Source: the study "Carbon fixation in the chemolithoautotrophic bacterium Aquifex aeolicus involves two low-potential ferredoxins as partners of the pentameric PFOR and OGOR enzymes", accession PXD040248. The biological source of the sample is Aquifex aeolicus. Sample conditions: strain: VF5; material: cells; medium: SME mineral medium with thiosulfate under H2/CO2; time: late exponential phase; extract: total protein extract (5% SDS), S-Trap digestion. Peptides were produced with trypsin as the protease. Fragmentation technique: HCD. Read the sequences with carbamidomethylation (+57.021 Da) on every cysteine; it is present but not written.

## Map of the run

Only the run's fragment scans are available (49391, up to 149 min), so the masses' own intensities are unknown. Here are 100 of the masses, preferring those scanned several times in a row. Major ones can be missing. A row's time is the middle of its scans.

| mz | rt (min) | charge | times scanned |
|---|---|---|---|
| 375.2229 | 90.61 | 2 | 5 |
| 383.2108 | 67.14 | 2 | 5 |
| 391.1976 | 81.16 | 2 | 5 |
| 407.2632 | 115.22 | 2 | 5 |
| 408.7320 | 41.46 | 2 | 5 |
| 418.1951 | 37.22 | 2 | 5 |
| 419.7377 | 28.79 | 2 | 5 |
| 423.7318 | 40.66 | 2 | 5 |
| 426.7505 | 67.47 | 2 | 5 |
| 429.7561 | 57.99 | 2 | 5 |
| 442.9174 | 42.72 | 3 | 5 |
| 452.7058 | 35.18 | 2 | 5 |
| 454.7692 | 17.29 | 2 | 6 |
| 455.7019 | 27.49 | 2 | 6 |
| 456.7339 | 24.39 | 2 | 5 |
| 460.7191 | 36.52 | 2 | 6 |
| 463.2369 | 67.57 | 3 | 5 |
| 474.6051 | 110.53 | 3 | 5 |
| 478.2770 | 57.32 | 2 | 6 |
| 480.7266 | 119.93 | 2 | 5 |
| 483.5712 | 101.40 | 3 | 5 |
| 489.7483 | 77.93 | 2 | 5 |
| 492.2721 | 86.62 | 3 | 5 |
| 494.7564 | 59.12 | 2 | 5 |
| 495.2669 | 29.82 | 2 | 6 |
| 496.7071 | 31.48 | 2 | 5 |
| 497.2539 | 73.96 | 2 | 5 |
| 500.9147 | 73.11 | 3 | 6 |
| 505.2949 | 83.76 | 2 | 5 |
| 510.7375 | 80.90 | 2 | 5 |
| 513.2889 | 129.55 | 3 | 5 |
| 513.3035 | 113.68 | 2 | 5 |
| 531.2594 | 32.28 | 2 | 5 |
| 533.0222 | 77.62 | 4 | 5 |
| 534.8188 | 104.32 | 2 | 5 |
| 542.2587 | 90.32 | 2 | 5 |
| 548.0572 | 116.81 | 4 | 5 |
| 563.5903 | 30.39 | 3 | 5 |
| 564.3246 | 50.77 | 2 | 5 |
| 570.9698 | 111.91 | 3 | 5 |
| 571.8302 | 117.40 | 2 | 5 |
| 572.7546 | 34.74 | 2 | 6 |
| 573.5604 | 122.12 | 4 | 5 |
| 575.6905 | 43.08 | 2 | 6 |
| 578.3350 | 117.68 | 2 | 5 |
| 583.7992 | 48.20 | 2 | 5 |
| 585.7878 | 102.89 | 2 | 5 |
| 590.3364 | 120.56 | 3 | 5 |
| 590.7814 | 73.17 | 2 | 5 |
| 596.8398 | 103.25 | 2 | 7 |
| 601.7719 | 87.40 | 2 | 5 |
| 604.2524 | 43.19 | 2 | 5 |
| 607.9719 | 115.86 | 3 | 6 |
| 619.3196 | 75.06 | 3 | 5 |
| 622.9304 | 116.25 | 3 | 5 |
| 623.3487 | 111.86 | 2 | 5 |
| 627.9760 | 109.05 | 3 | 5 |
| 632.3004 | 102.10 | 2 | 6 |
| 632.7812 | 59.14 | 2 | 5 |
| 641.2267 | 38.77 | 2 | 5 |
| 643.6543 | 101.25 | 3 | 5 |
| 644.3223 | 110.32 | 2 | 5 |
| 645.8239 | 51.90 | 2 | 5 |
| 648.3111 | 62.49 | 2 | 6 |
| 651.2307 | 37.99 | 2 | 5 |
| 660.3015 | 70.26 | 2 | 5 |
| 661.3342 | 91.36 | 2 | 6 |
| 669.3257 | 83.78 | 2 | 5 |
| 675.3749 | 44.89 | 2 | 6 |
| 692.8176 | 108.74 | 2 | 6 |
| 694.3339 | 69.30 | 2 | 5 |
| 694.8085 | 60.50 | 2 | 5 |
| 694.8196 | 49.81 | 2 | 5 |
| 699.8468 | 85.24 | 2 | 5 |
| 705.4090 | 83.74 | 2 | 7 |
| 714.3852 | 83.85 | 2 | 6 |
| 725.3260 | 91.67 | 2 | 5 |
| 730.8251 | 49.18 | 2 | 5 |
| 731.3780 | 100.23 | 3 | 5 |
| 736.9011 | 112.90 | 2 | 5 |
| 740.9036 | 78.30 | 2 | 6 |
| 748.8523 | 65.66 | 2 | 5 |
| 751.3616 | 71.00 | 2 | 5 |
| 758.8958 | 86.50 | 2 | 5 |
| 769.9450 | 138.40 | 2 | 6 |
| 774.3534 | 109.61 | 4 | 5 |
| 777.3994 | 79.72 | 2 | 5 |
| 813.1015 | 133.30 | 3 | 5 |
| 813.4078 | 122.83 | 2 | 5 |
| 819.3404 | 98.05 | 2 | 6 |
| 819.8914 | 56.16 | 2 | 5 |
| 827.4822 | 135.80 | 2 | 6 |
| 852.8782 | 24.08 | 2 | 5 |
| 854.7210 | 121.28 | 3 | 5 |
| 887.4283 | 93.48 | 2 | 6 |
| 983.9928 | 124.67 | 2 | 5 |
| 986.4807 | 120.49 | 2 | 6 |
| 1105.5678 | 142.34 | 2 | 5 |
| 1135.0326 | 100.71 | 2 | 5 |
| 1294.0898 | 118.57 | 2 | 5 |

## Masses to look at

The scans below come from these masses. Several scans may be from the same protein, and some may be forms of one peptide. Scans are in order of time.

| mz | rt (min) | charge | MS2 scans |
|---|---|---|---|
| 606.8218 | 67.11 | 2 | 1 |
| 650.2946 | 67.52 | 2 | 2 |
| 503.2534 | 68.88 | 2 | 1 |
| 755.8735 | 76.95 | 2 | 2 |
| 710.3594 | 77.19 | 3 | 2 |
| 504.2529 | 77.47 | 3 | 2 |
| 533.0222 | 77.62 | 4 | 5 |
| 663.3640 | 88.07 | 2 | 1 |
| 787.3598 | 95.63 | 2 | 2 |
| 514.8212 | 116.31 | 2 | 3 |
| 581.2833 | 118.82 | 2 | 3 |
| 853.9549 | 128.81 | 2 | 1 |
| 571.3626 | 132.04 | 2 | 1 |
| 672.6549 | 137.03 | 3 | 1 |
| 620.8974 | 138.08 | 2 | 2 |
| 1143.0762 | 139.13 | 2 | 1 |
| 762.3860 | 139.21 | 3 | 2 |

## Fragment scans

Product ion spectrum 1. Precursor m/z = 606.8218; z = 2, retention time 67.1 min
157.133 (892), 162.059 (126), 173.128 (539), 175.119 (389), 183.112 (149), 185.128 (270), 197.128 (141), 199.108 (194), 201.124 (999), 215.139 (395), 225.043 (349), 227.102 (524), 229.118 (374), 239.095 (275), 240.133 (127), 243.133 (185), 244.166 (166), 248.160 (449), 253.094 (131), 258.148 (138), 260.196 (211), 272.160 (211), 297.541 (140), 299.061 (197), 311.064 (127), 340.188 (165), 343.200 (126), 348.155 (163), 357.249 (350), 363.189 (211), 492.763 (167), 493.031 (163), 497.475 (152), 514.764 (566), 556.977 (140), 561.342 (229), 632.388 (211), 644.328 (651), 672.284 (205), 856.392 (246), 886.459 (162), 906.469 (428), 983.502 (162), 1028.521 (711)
Peak identities: 260.196 -> y2 +LK, 357.249 -> y3 +P, 561.342 -> y5 +GF, 632.388 -> y6 +A, 1028.521 -> y10, 514.764 -> y10^2+, 185.128 -> b2 +AI, 856.392 -> b9, 157.133 -> a2, 240.133 -> internal-IGS-H2O, 258.148 -> internal-IGS
Proposed peptides:
1. AIGSDHAGFPLK - low

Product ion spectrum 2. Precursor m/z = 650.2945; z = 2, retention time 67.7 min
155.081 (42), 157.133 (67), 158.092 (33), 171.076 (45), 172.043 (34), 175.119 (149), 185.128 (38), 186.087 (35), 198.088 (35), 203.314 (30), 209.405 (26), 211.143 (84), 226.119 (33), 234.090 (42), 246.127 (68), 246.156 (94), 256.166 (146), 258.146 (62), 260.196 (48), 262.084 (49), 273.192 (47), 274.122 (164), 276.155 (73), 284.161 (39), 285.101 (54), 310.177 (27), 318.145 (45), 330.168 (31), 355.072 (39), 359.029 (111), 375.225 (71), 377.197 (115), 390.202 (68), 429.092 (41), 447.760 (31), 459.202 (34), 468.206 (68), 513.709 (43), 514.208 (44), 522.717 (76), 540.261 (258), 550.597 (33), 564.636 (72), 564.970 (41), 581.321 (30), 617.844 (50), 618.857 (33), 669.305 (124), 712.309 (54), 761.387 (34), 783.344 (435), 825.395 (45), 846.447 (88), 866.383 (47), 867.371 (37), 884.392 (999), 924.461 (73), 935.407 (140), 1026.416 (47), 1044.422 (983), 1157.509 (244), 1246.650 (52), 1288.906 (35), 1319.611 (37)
Peak identities: 175.119 -> y1 +R, 246.156 -> y2 +A, 377.197 -> y3 +M, 540.261 -> y4 +Y, 669.305 -> y5 +E, 783.344 -> y6 +N, 884.392 -> y7 +T, 1044.422 -> y8 +C, 522.717 -> y8^2+, 1157.509 -> y9 +L, 256.166 -> b3 +AAL, 158.092 -> y1-NH3, 866.383 -> y7-H2O, 867.371 -> y7-NH3, 1026.416 -> y8-H2O, 513.709 -> y8-H2O^2+, 514.208 -> y8-NH3^2+, 157.133 -> internal-AL-CO, 185.128 -> internal-AL, 234.090 -> internal-CT-CO, 246.127 -> internal-LC-CO, 262.084 -> internal-CT, 274.122 -> internal-LC
Proposed peptides:
1. AALCTNEYMAR - very high

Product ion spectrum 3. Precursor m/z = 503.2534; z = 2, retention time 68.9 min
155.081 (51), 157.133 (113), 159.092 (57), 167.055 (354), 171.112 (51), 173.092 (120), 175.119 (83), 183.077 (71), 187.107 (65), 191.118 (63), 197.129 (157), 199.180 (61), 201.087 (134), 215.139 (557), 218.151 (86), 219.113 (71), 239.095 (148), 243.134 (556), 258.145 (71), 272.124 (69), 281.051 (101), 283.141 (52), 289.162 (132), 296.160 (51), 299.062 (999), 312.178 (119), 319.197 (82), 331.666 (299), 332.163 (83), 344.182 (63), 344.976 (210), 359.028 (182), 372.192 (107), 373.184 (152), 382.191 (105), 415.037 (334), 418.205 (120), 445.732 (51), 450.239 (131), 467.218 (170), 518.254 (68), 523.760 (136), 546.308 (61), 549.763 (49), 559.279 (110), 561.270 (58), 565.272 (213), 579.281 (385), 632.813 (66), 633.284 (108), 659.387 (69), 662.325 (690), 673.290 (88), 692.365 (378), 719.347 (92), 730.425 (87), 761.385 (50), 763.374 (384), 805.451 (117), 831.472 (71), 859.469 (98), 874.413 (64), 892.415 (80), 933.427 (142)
Peak identities: 175.119 -> y1 +R, 289.162 -> y3 +GG, 418.205 -> y4 +E, 565.272 -> y5 +F, 283.141 -> y5^2+, 662.325 -> y6 +P, 331.666 -> y6^2+, 763.374 -> y7 +T, 382.191 -> y7^2+, 892.415 -> y8 +E, 243.134 -> b2 +LE, 344.182 -> b3 +T, 373.184 -> y7-H2O^2+, 874.413 -> y8-H2O, 215.139 -> a2
Proposed peptides:
1. LETPFEGGR - very high

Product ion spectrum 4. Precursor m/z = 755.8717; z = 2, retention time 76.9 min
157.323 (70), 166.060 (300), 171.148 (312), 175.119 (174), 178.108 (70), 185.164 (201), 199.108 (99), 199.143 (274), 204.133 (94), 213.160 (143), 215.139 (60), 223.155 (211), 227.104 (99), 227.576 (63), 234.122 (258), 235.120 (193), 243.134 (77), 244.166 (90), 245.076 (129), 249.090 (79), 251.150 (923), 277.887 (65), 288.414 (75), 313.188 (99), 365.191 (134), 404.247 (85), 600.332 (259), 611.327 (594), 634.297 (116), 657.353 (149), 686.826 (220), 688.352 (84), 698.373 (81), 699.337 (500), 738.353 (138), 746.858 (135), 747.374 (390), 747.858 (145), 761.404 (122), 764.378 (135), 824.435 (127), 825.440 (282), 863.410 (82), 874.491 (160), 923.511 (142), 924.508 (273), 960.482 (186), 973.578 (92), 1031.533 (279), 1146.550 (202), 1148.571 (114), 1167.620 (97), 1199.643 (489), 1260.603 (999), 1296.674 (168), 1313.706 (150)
Peak identities: 175.119 -> y1 +R, 634.297 -> y5, 747.374 -> y6 +L, 960.482 -> y8 +NV, 1031.533 -> y9 +A, 1146.550 -> y10 +D, 1260.603 -> y11 +N, 699.337 -> y12^2+ +H, 251.150 -> b2 +LH, 365.191 -> b3 +N, 764.378 -> b7, 223.155 -> a2, 746.858 -> prec-H2O^2+
Proposed peptides:
1. LHNDANVLCLGER - very high
Another precursor seems to contribute: VVNPEVIEEVKEK (2+, m/z 756.42): 199.143 -> b2, 313.188 -> b3, 404.247 -> y3, 761.404 -> y6, 874.491 -> y7, 1199.643 -> y10

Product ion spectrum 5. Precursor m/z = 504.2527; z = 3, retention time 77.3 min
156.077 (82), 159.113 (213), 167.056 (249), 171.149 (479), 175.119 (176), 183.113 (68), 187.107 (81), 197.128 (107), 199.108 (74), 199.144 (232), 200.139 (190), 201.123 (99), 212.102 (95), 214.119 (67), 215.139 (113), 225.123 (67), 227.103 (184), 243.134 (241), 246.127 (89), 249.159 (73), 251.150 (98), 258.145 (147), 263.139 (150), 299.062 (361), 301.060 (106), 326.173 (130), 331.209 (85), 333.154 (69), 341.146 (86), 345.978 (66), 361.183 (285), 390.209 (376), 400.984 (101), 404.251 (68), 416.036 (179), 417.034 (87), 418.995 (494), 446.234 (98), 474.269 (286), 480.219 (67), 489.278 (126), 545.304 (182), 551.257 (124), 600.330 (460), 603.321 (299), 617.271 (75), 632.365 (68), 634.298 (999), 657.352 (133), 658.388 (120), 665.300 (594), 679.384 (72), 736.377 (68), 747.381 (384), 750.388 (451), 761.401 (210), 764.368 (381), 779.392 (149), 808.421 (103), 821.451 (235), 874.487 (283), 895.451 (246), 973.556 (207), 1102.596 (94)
Same neutral mass as scan 4, in a different charge state and at about the same time. Shared peaks include that scan's b2, b7, y1, y5 and y6.
Peak identities: 175.119 -> y1 +R, 361.183 -> y3 +GE, 474.269 -> y4 +L, 634.298 -> y5 +C, 747.381 -> y6 +L, 251.150 -> b2 +LH, 480.219 -> b4 +ND, 551.257 -> b5 +A, 665.300 -> b6 +N, 333.154 -> b6^2+, 764.368 -> b7 +V, 617.271 -> y5-NH3, 736.377 -> a7
Proposed peptides:
1. LHNDANVLCLGER - very high
Another precursor seems to contribute: VVNPEVIEEVKEK (3+, m/z 504.62): 199.144 -> b2, 404.251 -> y3, 632.365 -> y5, 761.401 -> y6, 874.487 -> y7, 973.556 -> y8, 1102.596 -> y9

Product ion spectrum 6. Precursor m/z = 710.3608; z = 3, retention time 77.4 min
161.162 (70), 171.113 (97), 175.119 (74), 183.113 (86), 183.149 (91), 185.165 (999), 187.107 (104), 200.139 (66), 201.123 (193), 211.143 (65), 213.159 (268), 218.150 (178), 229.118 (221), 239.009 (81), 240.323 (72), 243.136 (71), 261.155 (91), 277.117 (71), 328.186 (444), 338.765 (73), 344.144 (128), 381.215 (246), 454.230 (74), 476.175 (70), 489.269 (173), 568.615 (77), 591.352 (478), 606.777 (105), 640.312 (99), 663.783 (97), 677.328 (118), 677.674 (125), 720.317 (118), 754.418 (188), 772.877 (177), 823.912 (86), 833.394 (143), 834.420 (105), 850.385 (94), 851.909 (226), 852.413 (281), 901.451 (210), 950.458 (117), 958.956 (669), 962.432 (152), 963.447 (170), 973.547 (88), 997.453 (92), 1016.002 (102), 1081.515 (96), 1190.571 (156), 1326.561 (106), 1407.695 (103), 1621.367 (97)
Peak identities: 218.150 -> y2 +AK, 381.215 -> y3 +Y, 591.352 -> y5 +PI, 754.418 -> y6 +Y, 1407.695 -> y12, 772.877 -> y13^2+ +H, 851.909 -> y15^2+ +GT, 901.451 -> y16^2+ +V, 958.956 -> y17^2+ +D, 213.159 -> b2 +VI, 328.186 -> b3 +D, 200.139 -> y2-H2O, 201.123 -> y2-NH3, 1190.571 -> y10-H2O, 950.458 -> y17-NH3^2+, 185.165 -> a2, 183.149 -> internal-PI-CO, 211.143 -> internal-PI, 229.118 -> internal-ID, 852.413 -> y15^2+ M+1
Proposed peptides:
1. VIDVGTHAQESTHYPIYAK - very high

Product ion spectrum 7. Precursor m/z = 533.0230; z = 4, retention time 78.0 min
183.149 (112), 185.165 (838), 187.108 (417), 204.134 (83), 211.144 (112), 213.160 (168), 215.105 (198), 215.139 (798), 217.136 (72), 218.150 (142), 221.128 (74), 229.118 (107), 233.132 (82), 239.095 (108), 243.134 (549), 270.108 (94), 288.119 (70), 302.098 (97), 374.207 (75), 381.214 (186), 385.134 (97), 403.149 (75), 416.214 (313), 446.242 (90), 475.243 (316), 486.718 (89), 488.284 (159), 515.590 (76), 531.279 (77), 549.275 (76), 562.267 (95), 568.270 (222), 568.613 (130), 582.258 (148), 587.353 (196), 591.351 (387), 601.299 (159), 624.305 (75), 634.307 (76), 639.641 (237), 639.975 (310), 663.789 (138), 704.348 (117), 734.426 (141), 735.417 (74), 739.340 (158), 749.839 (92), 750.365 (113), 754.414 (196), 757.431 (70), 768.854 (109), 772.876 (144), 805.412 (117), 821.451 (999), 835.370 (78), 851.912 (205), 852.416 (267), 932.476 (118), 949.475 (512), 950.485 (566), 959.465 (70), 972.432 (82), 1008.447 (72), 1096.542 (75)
Same neutral mass as scan 6, at another charge. The peaks in common include that scan's b2, y2, y3, y5, y6, y13^2+ and y15^2+.
Peak identities: 218.150 -> y2 +AK, 381.214 -> y3 +Y, 591.351 -> y5 +PI, 754.414 -> y6 +Y, 446.242 -> y7^2+ +H, 704.348 -> y12^2+, 772.876 -> y13^2+ +H, 515.590 -> y13^3+, 549.275 -> y14^3+ +T, 851.912 -> y15^2+ +G, 601.299 -> y16^3+ +V, 639.641 -> y17^3+ +D, 213.160 -> b2 +VI, 531.279 -> y9-H2O^2+, 185.165 -> a2, 374.207 -> internal-YPI, 639.975 -> y17^3+ M+1, 852.416 -> y15^2+ M+1
Proposed peptides:
1. VIDVGTHAQESTHYPIYAK - very high

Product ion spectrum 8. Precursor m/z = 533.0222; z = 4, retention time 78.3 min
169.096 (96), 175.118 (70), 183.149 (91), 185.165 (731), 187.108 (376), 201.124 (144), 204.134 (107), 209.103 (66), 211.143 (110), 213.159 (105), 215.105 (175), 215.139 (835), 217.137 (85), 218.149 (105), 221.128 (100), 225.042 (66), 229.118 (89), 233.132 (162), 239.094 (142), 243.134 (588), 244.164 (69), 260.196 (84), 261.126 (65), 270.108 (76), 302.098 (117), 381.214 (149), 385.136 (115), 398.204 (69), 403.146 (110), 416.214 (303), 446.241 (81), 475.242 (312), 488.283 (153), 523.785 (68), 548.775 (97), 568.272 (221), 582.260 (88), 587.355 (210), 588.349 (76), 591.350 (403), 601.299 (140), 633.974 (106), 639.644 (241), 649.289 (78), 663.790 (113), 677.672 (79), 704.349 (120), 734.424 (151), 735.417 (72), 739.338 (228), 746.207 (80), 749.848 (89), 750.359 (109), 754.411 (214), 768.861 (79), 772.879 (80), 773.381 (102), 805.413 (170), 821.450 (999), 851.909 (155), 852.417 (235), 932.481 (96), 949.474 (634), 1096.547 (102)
Same neutral mass as scan 6, in a different charge state. Recurring here: that scan's b2, y2, y3, y5, y6, y13^2+ and y15^2+.
Peak identities: 218.149 -> y2 +AK, 381.214 -> y3 +Y, 591.350 -> y5 +PI, 754.411 -> y6 +Y, 446.241 -> y7^2+ +H, 704.349 -> y12^2+, 772.879 -> y13^2+ +H, 851.909 -> y15^2+ +GT, 568.272 -> y15^3+, 601.299 -> y16^3+ +V, 639.644 -> y17^3+ +D, 213.159 -> b2 +VI, 201.124 -> y2-NH3, 185.165 -> a2, 773.381 -> y13^2+ M+1, 852.417 -> y15^2+ M+1
Proposed peptides:
1. VIDVGTHAQESTHYPIYAK - very high

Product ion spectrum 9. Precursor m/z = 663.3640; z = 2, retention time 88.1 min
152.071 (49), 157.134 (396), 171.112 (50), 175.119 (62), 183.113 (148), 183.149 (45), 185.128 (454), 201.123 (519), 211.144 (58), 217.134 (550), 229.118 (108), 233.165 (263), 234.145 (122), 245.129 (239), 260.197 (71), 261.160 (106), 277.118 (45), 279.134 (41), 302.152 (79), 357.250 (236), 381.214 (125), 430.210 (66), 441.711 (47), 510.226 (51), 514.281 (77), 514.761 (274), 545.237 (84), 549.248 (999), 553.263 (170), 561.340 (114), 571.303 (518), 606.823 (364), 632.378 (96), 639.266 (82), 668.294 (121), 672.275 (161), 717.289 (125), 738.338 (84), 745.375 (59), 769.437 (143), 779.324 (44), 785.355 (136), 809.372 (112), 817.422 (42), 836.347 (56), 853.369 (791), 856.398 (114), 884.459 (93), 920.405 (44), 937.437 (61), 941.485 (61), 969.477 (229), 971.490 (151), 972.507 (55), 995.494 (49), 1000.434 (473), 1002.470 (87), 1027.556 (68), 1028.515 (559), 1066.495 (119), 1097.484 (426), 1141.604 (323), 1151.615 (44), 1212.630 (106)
Peak identities: 260.197 -> y2 +LK, 357.250 -> y3 +P, 561.340 -> y5 +GF, 632.378 -> y6 +A, 769.437 -> y7 +H, 884.459 -> y8 +D, 971.490 -> y9 +S, 1028.515 -> y10 +G, 514.761 -> y10^2+, 1141.604 -> y11 +I, 571.303 -> y11^2+, 1212.630 -> y12 +A, 606.823 -> y12^2+, 185.128 -> b2 +IA, 969.477 -> b10, 157.134 -> a2, 941.485 -> a10, 302.152 -> internal-GFP
Proposed peptides:
1. IAIGSDHAGFPLK - very high
Another precursor seems to contribute: EVPFGQDGDFSK (2+, m/z 663.30): 229.118 -> b2, 234.145 -> y2, 381.214 -> y3, 553.263 -> y5, 668.294 -> y6, 853.369 -> y8, 1000.434 -> y9, 1097.484 -> y10

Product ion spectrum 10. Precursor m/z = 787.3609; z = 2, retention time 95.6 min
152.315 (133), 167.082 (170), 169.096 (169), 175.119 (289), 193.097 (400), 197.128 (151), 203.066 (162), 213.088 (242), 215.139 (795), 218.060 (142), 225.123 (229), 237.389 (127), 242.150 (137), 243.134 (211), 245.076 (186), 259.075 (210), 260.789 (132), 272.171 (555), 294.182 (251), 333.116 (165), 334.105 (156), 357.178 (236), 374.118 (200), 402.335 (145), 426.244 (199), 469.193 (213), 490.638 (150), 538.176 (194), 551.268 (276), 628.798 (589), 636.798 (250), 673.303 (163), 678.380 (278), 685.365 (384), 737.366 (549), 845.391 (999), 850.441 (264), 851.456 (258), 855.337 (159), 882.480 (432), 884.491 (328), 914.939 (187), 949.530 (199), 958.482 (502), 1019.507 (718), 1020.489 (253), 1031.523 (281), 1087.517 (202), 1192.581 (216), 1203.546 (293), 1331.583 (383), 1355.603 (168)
Peak identities: 175.119 -> y1 +R, 272.171 -> y2 +P, 685.365 -> y6, 845.391 -> y7 +C, 958.482 -> y8 +I, 1087.517 -> y9 +E, 1331.583 -> y11 +ED, 243.134 -> b2 +EI, 225.123 -> b2-H2O, 469.193 -> b4-H2O, 215.139 -> a2, 357.178 -> internal-ENI, 374.118 -> internal-EDE
Proposed peptides:
1. EIEDEICGENIPR - very high

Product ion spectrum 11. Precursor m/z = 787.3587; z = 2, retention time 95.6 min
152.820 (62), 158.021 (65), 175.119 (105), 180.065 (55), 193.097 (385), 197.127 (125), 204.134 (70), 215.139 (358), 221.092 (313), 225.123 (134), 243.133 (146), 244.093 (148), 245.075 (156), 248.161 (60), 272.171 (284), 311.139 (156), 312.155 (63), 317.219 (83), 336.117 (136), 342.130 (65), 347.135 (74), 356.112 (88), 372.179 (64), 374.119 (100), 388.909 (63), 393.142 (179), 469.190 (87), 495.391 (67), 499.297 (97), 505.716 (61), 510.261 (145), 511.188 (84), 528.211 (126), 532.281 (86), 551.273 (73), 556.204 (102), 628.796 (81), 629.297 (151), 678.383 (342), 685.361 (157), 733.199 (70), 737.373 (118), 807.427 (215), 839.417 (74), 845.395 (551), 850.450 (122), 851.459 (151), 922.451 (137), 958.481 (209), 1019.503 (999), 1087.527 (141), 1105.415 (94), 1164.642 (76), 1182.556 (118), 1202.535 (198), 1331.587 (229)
Same precursor as scan 10 and at about the same time. Recurring here: that scan's b2, y1, y2, y6, y7, y8, y9 and y11.
Peak identities: 175.119 -> y1 +R, 272.171 -> y2 +P, 499.297 -> y4 +NI, 685.361 -> y6 +GE, 845.395 -> y7 +C, 958.481 -> y8 +I, 1087.527 -> y9 +E, 1202.535 -> y10 +D, 1331.587 -> y11 +E, 243.133 -> b2 +EI, 372.179 -> b3 +E, 225.123 -> b2-H2O, 469.190 -> b4-H2O, 215.139 -> a2, 374.119 -> internal-EDE
Proposed peptides:
1. EIEDEICGENIPR - very high

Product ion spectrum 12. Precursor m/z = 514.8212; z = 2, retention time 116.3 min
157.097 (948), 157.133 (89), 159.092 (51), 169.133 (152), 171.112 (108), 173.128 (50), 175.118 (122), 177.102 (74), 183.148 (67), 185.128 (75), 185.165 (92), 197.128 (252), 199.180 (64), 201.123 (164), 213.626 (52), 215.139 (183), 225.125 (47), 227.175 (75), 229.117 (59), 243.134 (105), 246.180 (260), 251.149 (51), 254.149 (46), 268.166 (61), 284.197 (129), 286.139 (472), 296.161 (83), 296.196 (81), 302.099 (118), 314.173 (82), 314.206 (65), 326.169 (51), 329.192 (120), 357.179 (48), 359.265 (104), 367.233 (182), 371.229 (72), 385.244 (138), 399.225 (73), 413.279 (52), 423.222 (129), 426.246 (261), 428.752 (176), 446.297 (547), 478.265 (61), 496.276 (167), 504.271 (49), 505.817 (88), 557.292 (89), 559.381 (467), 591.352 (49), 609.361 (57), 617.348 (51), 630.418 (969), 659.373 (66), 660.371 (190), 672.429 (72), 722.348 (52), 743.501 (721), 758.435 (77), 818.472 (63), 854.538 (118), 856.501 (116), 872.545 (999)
Peak identities: 246.180 -> y2 +VK, 359.265 -> y3 +I, 446.297 -> y4 +S, 559.381 -> y5 +L, 630.418 -> y6 +A, 743.501 -> y7 +L, 872.545 -> y8 +E, 157.097 -> b2 +GV, 286.139 -> b3 +E, 399.225 -> b4 +L, 854.538 -> y8-H2O, 371.229 -> a4, 505.817 -> prec-H2O^2+, 157.133 -> internal-LA-CO, 173.128 -> internal-LS-CO, 185.128 -> internal-LA, 201.123 -> internal-LS, 215.139 -> internal-EL-CO, 225.125 -> internal-EL-H2O, 229.117 -> internal-VE, 243.134 -> internal-EL, 296.161 -> internal-ELA-H2O, 296.196 -> internal-LSI-H2O, 314.173 -> internal-ELA, 314.206 -> internal-LSI, 385.244 -> internal-LALS, 413.279 -> internal-LSIV
Proposed peptides:
1. GVELALSIVK - very high

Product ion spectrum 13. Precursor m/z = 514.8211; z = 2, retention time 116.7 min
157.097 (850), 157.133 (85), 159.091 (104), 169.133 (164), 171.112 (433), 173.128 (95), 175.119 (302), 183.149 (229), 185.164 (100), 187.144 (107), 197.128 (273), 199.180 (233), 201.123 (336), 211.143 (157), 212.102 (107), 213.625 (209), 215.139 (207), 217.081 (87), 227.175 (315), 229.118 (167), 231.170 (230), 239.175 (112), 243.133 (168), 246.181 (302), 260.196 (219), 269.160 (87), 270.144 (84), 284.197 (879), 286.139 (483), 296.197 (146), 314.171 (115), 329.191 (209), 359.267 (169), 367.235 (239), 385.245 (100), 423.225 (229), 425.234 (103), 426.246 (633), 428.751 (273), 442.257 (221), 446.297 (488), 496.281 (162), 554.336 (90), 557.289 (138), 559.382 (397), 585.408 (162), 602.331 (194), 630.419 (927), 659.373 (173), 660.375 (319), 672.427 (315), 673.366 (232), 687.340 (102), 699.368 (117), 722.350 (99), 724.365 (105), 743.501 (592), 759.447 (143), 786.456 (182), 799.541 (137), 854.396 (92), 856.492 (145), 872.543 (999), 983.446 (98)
The same precursor as scan 12 and at about the same time. Recurring here: that scan's b3, y2, y3, y4, y5, y6, y7 and y8.
Peak identities: 246.181 -> y2 +VK, 359.267 -> y3 +I, 446.297 -> y4 +S, 559.382 -> y5 +L, 630.419 -> y6 +A, 743.501 -> y7 +L, 872.543 -> y8 +E, 157.097 -> b2 +GV, 286.139 -> b3 +E, 314.171 -> internal-ELA, 385.245 -> internal-LALS
Proposed peptides:
1. GVELALSIVK - very high

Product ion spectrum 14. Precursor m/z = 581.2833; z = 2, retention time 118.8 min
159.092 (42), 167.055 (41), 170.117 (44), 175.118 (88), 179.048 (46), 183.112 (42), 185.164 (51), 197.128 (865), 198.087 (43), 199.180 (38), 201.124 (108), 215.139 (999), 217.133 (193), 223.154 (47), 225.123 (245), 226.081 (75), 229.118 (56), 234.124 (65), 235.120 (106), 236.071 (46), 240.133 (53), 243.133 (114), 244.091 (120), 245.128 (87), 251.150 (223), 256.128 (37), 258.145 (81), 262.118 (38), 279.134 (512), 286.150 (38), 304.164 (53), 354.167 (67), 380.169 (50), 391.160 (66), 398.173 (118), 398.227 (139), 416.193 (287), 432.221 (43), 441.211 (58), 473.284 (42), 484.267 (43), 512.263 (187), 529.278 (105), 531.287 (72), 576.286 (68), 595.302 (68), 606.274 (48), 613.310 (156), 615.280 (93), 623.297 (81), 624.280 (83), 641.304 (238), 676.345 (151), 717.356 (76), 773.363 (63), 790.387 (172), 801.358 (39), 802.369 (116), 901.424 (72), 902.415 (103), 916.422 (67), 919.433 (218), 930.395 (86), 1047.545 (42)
Peak identities: none
Proposed peptides: not identified

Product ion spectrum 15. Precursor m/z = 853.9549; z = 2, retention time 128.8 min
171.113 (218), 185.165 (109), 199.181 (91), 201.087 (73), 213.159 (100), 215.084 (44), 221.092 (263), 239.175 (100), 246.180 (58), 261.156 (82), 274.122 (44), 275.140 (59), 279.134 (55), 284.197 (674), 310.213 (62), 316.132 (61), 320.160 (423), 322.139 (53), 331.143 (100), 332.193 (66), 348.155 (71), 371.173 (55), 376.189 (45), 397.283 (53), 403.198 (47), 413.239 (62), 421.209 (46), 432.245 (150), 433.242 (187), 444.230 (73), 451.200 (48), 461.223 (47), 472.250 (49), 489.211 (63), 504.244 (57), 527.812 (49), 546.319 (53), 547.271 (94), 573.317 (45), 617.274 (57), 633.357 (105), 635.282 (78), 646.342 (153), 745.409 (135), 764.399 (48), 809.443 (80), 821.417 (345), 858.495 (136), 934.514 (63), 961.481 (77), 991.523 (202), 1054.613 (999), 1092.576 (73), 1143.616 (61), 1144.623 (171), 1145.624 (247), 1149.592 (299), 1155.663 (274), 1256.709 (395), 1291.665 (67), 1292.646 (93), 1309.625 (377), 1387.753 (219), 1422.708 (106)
Peak identities: 261.156 -> y2 +NK, 332.193 -> y3 +A, 433.242 -> y4 +T, 546.319 -> y5 +I, 633.357 -> y6 +S, 764.399 -> y7 +M, 821.417 -> y8 +G, 934.514 -> y9 +I, 991.523 -> y10 +G, 1092.576 -> y11 +T, 1149.592 -> y12 +G, 1309.625 -> y13 +C, 1422.708 -> y14 +I, 171.113 -> b2 +GI, 284.197 -> b3 +L, 397.283 -> b4 +I, 331.143 -> internal-ICG, 444.230 -> internal-LICG
Proposed peptides:
1. GILICGTGIGMSITANK via the M+1 peak - very high

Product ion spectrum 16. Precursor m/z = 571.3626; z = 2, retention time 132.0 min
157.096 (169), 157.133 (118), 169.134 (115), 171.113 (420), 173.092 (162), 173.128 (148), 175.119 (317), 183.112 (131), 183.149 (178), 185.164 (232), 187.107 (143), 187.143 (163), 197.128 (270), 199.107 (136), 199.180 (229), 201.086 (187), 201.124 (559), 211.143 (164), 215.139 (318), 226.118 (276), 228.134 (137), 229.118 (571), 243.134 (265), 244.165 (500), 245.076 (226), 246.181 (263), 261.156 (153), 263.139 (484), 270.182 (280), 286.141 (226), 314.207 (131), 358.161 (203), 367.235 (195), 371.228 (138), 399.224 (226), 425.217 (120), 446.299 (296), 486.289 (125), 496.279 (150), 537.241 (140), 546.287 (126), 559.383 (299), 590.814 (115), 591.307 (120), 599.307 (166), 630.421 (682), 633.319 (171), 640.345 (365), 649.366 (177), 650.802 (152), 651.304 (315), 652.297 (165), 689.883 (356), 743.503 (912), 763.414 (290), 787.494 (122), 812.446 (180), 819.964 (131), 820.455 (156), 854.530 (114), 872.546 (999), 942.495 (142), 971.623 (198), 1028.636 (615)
Compared with scan 12, this peptide measures about 113.08 Da heavier. Shared peaks include that scan's y2, y4, y5, y6, y7 and y8. Moved by the same mass: scan 12's b2 to 270.182 (b3 here), b3 to 399.224 (b4 here).
Peak identities: 246.181 -> y2 +VK, 446.299 -> y4 +SI, 559.383 -> y5 +L, 630.421 -> y6 +A, 743.503 -> y7 +L, 872.546 -> y8 +E, 971.623 -> y9 +V, 1028.636 -> y10 +G, 171.113 -> b2 +LG, 270.182 -> b3 +V, 399.224 -> b4 +E, 854.530 -> y8-H2O, 371.228 -> a4, 286.141 -> internal-GVE, 314.207 -> internal-LSI
Proposed peptides:
1. LGVELALSIVK - very high

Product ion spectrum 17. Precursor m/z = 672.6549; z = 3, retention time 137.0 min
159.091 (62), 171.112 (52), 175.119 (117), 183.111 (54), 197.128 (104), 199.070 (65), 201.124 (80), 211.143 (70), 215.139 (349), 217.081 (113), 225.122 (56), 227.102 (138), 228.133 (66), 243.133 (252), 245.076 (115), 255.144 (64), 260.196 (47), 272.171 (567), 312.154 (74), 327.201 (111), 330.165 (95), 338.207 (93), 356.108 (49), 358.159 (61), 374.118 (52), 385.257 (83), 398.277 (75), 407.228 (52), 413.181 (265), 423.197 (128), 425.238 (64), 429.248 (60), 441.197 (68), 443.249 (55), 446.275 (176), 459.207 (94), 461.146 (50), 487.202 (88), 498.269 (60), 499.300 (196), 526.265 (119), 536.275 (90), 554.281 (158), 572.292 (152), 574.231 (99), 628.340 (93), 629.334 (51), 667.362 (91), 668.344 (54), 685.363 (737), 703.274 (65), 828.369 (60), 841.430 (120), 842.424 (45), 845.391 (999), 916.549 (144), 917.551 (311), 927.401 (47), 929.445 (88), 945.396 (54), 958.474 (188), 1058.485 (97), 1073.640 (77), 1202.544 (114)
Against scan 10, the neutral mass is about 442.24 Da heavier. Shared peaks include scan 10's b2, y1, y2, y6, y7 and y8.
Peak identities: 175.119 -> y1 +R, 272.171 -> y2 +P, 385.257 -> y3 +I, 499.300 -> y4 +N, 628.340 -> y5 +E, 685.363 -> y6 +G, 845.391 -> y7 +C, 423.197 -> y7^2+, 958.474 -> y8 +I, 1202.544 -> y10 +DE, 243.133 -> b2 +EI, 443.249 -> b4 +IS, 572.292 -> b5 +E, 929.445 -> b8 +IED, 1058.485 -> b9 +E, 255.144 -> y2-NH3, 828.369 -> y7-NH3, 225.122 -> b2-H2O, 338.207 -> b3-H2O, 425.238 -> b4-H2O, 554.281 -> b5-H2O, 667.362 -> b6-H2O, 215.139 -> a2, 183.111 -> internal-IS-H2O, 199.070 -> internal-SE-H2O, 201.124 -> internal-IS, 211.143 -> internal-IP, 217.081 -> internal-SE, 228.133 -> internal-NI, 245.076 -> internal-ED, 312.154 -> internal-ISE-H2O, 330.165 -> internal-ISE, 356.108 -> internal-EDE-H2O, 358.159 -> internal-IED, 374.118 -> internal-EDE, 459.207 -> internal-SEIE, 461.146 -> internal-CGEN, 487.202 -> internal-EIED
Proposed peptides:
1. EIISEIEDEICGENIPR - very high

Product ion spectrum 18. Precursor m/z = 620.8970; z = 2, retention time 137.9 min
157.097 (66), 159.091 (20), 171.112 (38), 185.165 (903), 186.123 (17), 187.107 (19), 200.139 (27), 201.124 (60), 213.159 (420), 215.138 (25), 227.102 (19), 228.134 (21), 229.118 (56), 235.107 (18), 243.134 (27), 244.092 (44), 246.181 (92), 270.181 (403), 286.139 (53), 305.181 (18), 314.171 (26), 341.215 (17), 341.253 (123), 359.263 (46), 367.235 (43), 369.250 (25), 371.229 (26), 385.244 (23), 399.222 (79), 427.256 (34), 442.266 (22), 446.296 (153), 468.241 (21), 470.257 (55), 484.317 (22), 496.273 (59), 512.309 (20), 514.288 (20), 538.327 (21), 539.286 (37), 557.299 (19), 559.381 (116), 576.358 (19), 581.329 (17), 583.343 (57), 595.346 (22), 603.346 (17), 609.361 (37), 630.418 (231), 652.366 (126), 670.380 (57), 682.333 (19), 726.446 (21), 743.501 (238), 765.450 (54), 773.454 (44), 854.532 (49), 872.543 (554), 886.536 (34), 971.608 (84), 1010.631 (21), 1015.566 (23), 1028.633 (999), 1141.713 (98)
Compared with scan 16, the neutral mass is about 99.07 Da heavier. Shared peaks include scan 16's y2, y4, y5, y6, y7, y8, y9 and y10. Moved by the same mass: scan 16's b2 to 270.181 (b3 here), b3 to 369.250 (b4 here).
Peak identities: 246.181 -> y2 +VK, 359.263 -> y3 +I, 446.296 -> y4 +S, 559.381 -> y5 +L, 630.418 -> y6 +A, 743.501 -> y7 +L, 872.543 -> y8 +E, 971.608 -> y9 +V, 1028.633 -> y10 +G, 1141.713 -> y11 +L, 213.159 -> b2 +VL, 270.181 -> b3 +G, 369.250 -> b4 +V, 341.253 -> y3-H2O, 854.532 -> y8-H2O, 1010.631 -> y10-H2O, 185.165 -> a2, 157.097 -> internal-GV, 171.112 -> internal-LG, 201.124 -> internal-LS, 215.138 -> internal-EL-CO, 229.118 -> internal-VE, 243.134 -> internal-EL, 286.139 -> internal-GVE, 314.171 -> internal-ELA, 385.244 -> internal-LALS, 399.222 -> internal-LGVE, 427.256 -> internal-ELAL
Proposed peptides:
1. VLGVELALSIVK - very high
Another precursor seems to contribute: DGALLGIVESIR (2+, m/z 621.86): 244.092 -> b3, 470.257 -> b5, 603.346 -> y5, 773.454 -> y7, 886.536 -> y8

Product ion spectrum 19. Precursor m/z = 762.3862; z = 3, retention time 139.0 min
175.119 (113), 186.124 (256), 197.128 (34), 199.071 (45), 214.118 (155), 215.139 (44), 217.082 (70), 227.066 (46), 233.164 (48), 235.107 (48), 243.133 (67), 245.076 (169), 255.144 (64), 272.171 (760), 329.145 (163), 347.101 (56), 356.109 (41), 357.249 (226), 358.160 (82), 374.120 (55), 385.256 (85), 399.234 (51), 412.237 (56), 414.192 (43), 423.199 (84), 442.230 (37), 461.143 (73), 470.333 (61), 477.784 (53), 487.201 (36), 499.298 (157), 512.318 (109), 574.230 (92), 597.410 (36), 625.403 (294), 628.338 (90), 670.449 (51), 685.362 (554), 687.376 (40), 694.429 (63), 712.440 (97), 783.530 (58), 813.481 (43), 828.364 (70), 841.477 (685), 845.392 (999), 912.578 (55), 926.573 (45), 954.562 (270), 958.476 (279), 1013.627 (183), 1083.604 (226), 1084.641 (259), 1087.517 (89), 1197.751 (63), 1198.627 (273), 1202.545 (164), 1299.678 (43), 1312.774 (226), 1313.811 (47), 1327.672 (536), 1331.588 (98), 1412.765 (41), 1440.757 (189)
Against scan 17, the neutral mass is about 269.19 Da heavier. The peaks in common include that scan's y3, y4, y5, y6, y7, y7^2+, y8 and y10. Shifted by that mass: scan 17's b2 to 512.318 (b4 here), b4 to 712.440 (b6 here), b5 to 841.477 (b7 here), b8 to 1198.627 (b10 here), b9 to 1327.672 (b11 here).
Peak identities: 175.119 -> y1 +R, 272.171 -> y2 +P, 385.256 -> y3 +I, 499.298 -> y4 +N, 628.338 -> y5 +E, 685.362 -> y6 +G, 845.392 -> y7 +C, 423.199 -> y7^2+, 958.476 -> y8 +I, 1087.517 -> y9 +E, 1202.545 -> y10 +D, 1331.588 -> y11 +E, 399.234 -> b3 +RLE, 512.318 -> b4 +I, 625.403 -> b5 +I, 712.440 -> b6 +S, 841.477 -> b7 +E, 954.562 -> b8 +I, 477.784 -> b8^2+, 1083.604 -> b9 +E, 1198.627 -> b10 +D, 1327.672 -> b11 +E, 1440.757 -> b12 +I, 255.144 -> y2-NH3, 828.364 -> y7-NH3, 414.192 -> y7-H2O^2+, 694.429 -> b6-H2O, 412.237 -> b7-H2O^2+, 597.410 -> a5, 813.481 -> a7, 1299.678 -> a11, 1412.765 -> a12, 199.071 -> internal-SE-H2O, 215.139 -> internal-LE-CO, 217.082 -> internal-SE, 227.066 -> internal-ED-H2O, 243.133 -> internal-LE, 245.076 -> internal-ED, 347.101 -> internal-CGE, 356.109 -> internal-EDE-H2O, 358.160 -> internal-IED, 374.120 -> internal-EDE, 461.143 -> internal-CGEN, 487.201 -> internal-EIED
Proposed peptides:
1. RLEIISEIEDEICGENIPR - very high

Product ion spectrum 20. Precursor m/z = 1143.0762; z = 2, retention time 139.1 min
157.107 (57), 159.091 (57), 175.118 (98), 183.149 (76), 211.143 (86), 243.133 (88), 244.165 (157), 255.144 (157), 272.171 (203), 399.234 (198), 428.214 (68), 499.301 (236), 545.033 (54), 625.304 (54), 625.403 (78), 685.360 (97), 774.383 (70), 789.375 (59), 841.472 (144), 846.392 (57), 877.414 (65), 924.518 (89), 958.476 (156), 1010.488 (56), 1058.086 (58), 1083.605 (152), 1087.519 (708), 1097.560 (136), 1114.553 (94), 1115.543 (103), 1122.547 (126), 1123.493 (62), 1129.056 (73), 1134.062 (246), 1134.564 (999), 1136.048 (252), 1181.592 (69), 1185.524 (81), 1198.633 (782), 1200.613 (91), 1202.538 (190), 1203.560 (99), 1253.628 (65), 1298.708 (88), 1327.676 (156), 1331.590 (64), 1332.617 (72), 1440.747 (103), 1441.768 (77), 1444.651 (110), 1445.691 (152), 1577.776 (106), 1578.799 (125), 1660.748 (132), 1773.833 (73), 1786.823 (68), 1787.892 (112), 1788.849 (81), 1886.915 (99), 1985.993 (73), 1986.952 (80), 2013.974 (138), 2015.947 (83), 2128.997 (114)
Same neutral mass as scan 19, at another charge and at about the same time. The peaks in common include scan 19's y1, y2, y4, y6, y8, y9, y10 and y11.
Peak identities: 175.118 -> y1 +R, 272.171 -> y2 +P, 499.301 -> y4 +NI, 685.360 -> y6 +GE, 958.476 -> y8 +IC, 1087.519 -> y9 +E, 1202.538 -> y10 +D, 1331.590 -> y11 +E, 1444.651 -> y12 +I, 1660.748 -> y14 +SE, 1773.833 -> y15 +I, 1886.915 -> y16 +I, 2015.947 -> y17 +E, 399.234 -> b3 +RLE, 625.403 -> b5 +II, 841.472 -> b7 +SE, 1083.605 -> b9 +IE, 1198.633 -> b10 +D, 1327.676 -> b11 +E, 1440.747 -> b12 +I, 1786.823 -> b15 +CGE, 2013.974 -> b17 +NI, 157.107 -> y1-H2O, 255.144 -> y2-NH3, 1185.524 -> y10-NH3, 1181.592 -> b10-NH3, 1985.993 -> a17, 1134.062 -> prec-H2O^2+, 1134.564 -> prec-NH3^2+, 183.149 -> internal-IP-CO, 211.143 -> internal-IP, 243.133 -> internal-LE
Proposed peptides:
1. RLEIISEIEDEICGENIPR - very high

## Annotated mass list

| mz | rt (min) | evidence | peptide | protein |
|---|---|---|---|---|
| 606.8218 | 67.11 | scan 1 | AIGSDHAGFPLK (uncertain) | rpiB, if the peptide is right |
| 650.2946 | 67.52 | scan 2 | AALCTNEYMAR | rpiB |
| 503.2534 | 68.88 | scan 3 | LETPFEGGR | rpiB |
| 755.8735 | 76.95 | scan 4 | LHNDANVLCLGER | rpiB |
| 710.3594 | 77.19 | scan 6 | VIDVGTHAQESTHYPIYAK | rpiB |
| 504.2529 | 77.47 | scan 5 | LHNDANVLCLGER | rpiB |
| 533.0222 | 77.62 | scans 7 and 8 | VIDVGTHAQESTHYPIYAK | rpiB |
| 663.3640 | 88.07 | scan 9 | IAIGSDHAGFPLK | rpiB |
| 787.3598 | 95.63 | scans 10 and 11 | EIEDEICGENIPR | rpiB |
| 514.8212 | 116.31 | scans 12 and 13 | GVELALSIVK | rpiB |
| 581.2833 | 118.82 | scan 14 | unassigned | - |
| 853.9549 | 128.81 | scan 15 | GILICGTGIGMSITANK via the M+1 peak | rpiB |
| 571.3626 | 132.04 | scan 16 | LGVELALSIVK | rpiB |
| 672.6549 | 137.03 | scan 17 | EIISEIEDEICGENIPR | rpiB |
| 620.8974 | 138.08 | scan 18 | VLGVELALSIVK | rpiB |
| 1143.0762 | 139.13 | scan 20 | RLEIISEIEDEICGENIPR | rpiB |
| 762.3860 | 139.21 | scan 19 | RLEIISEIEDEICGENIPR | rpiB |

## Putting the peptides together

- Scans 2, 3, 4, 5, 6, 7, 8, 9, 10, 11, 12, 13, 15, 16, 17, 18, 19 and 20: 12 peptides of Ribose 5-phosphate isomerase B (rpiB, O67211). These scans cover residues 3-15, 29-47, 61-77, 83-93, 97-121, 124-132 and 136-154 of its 154 residues. Scan 1 may belong here too.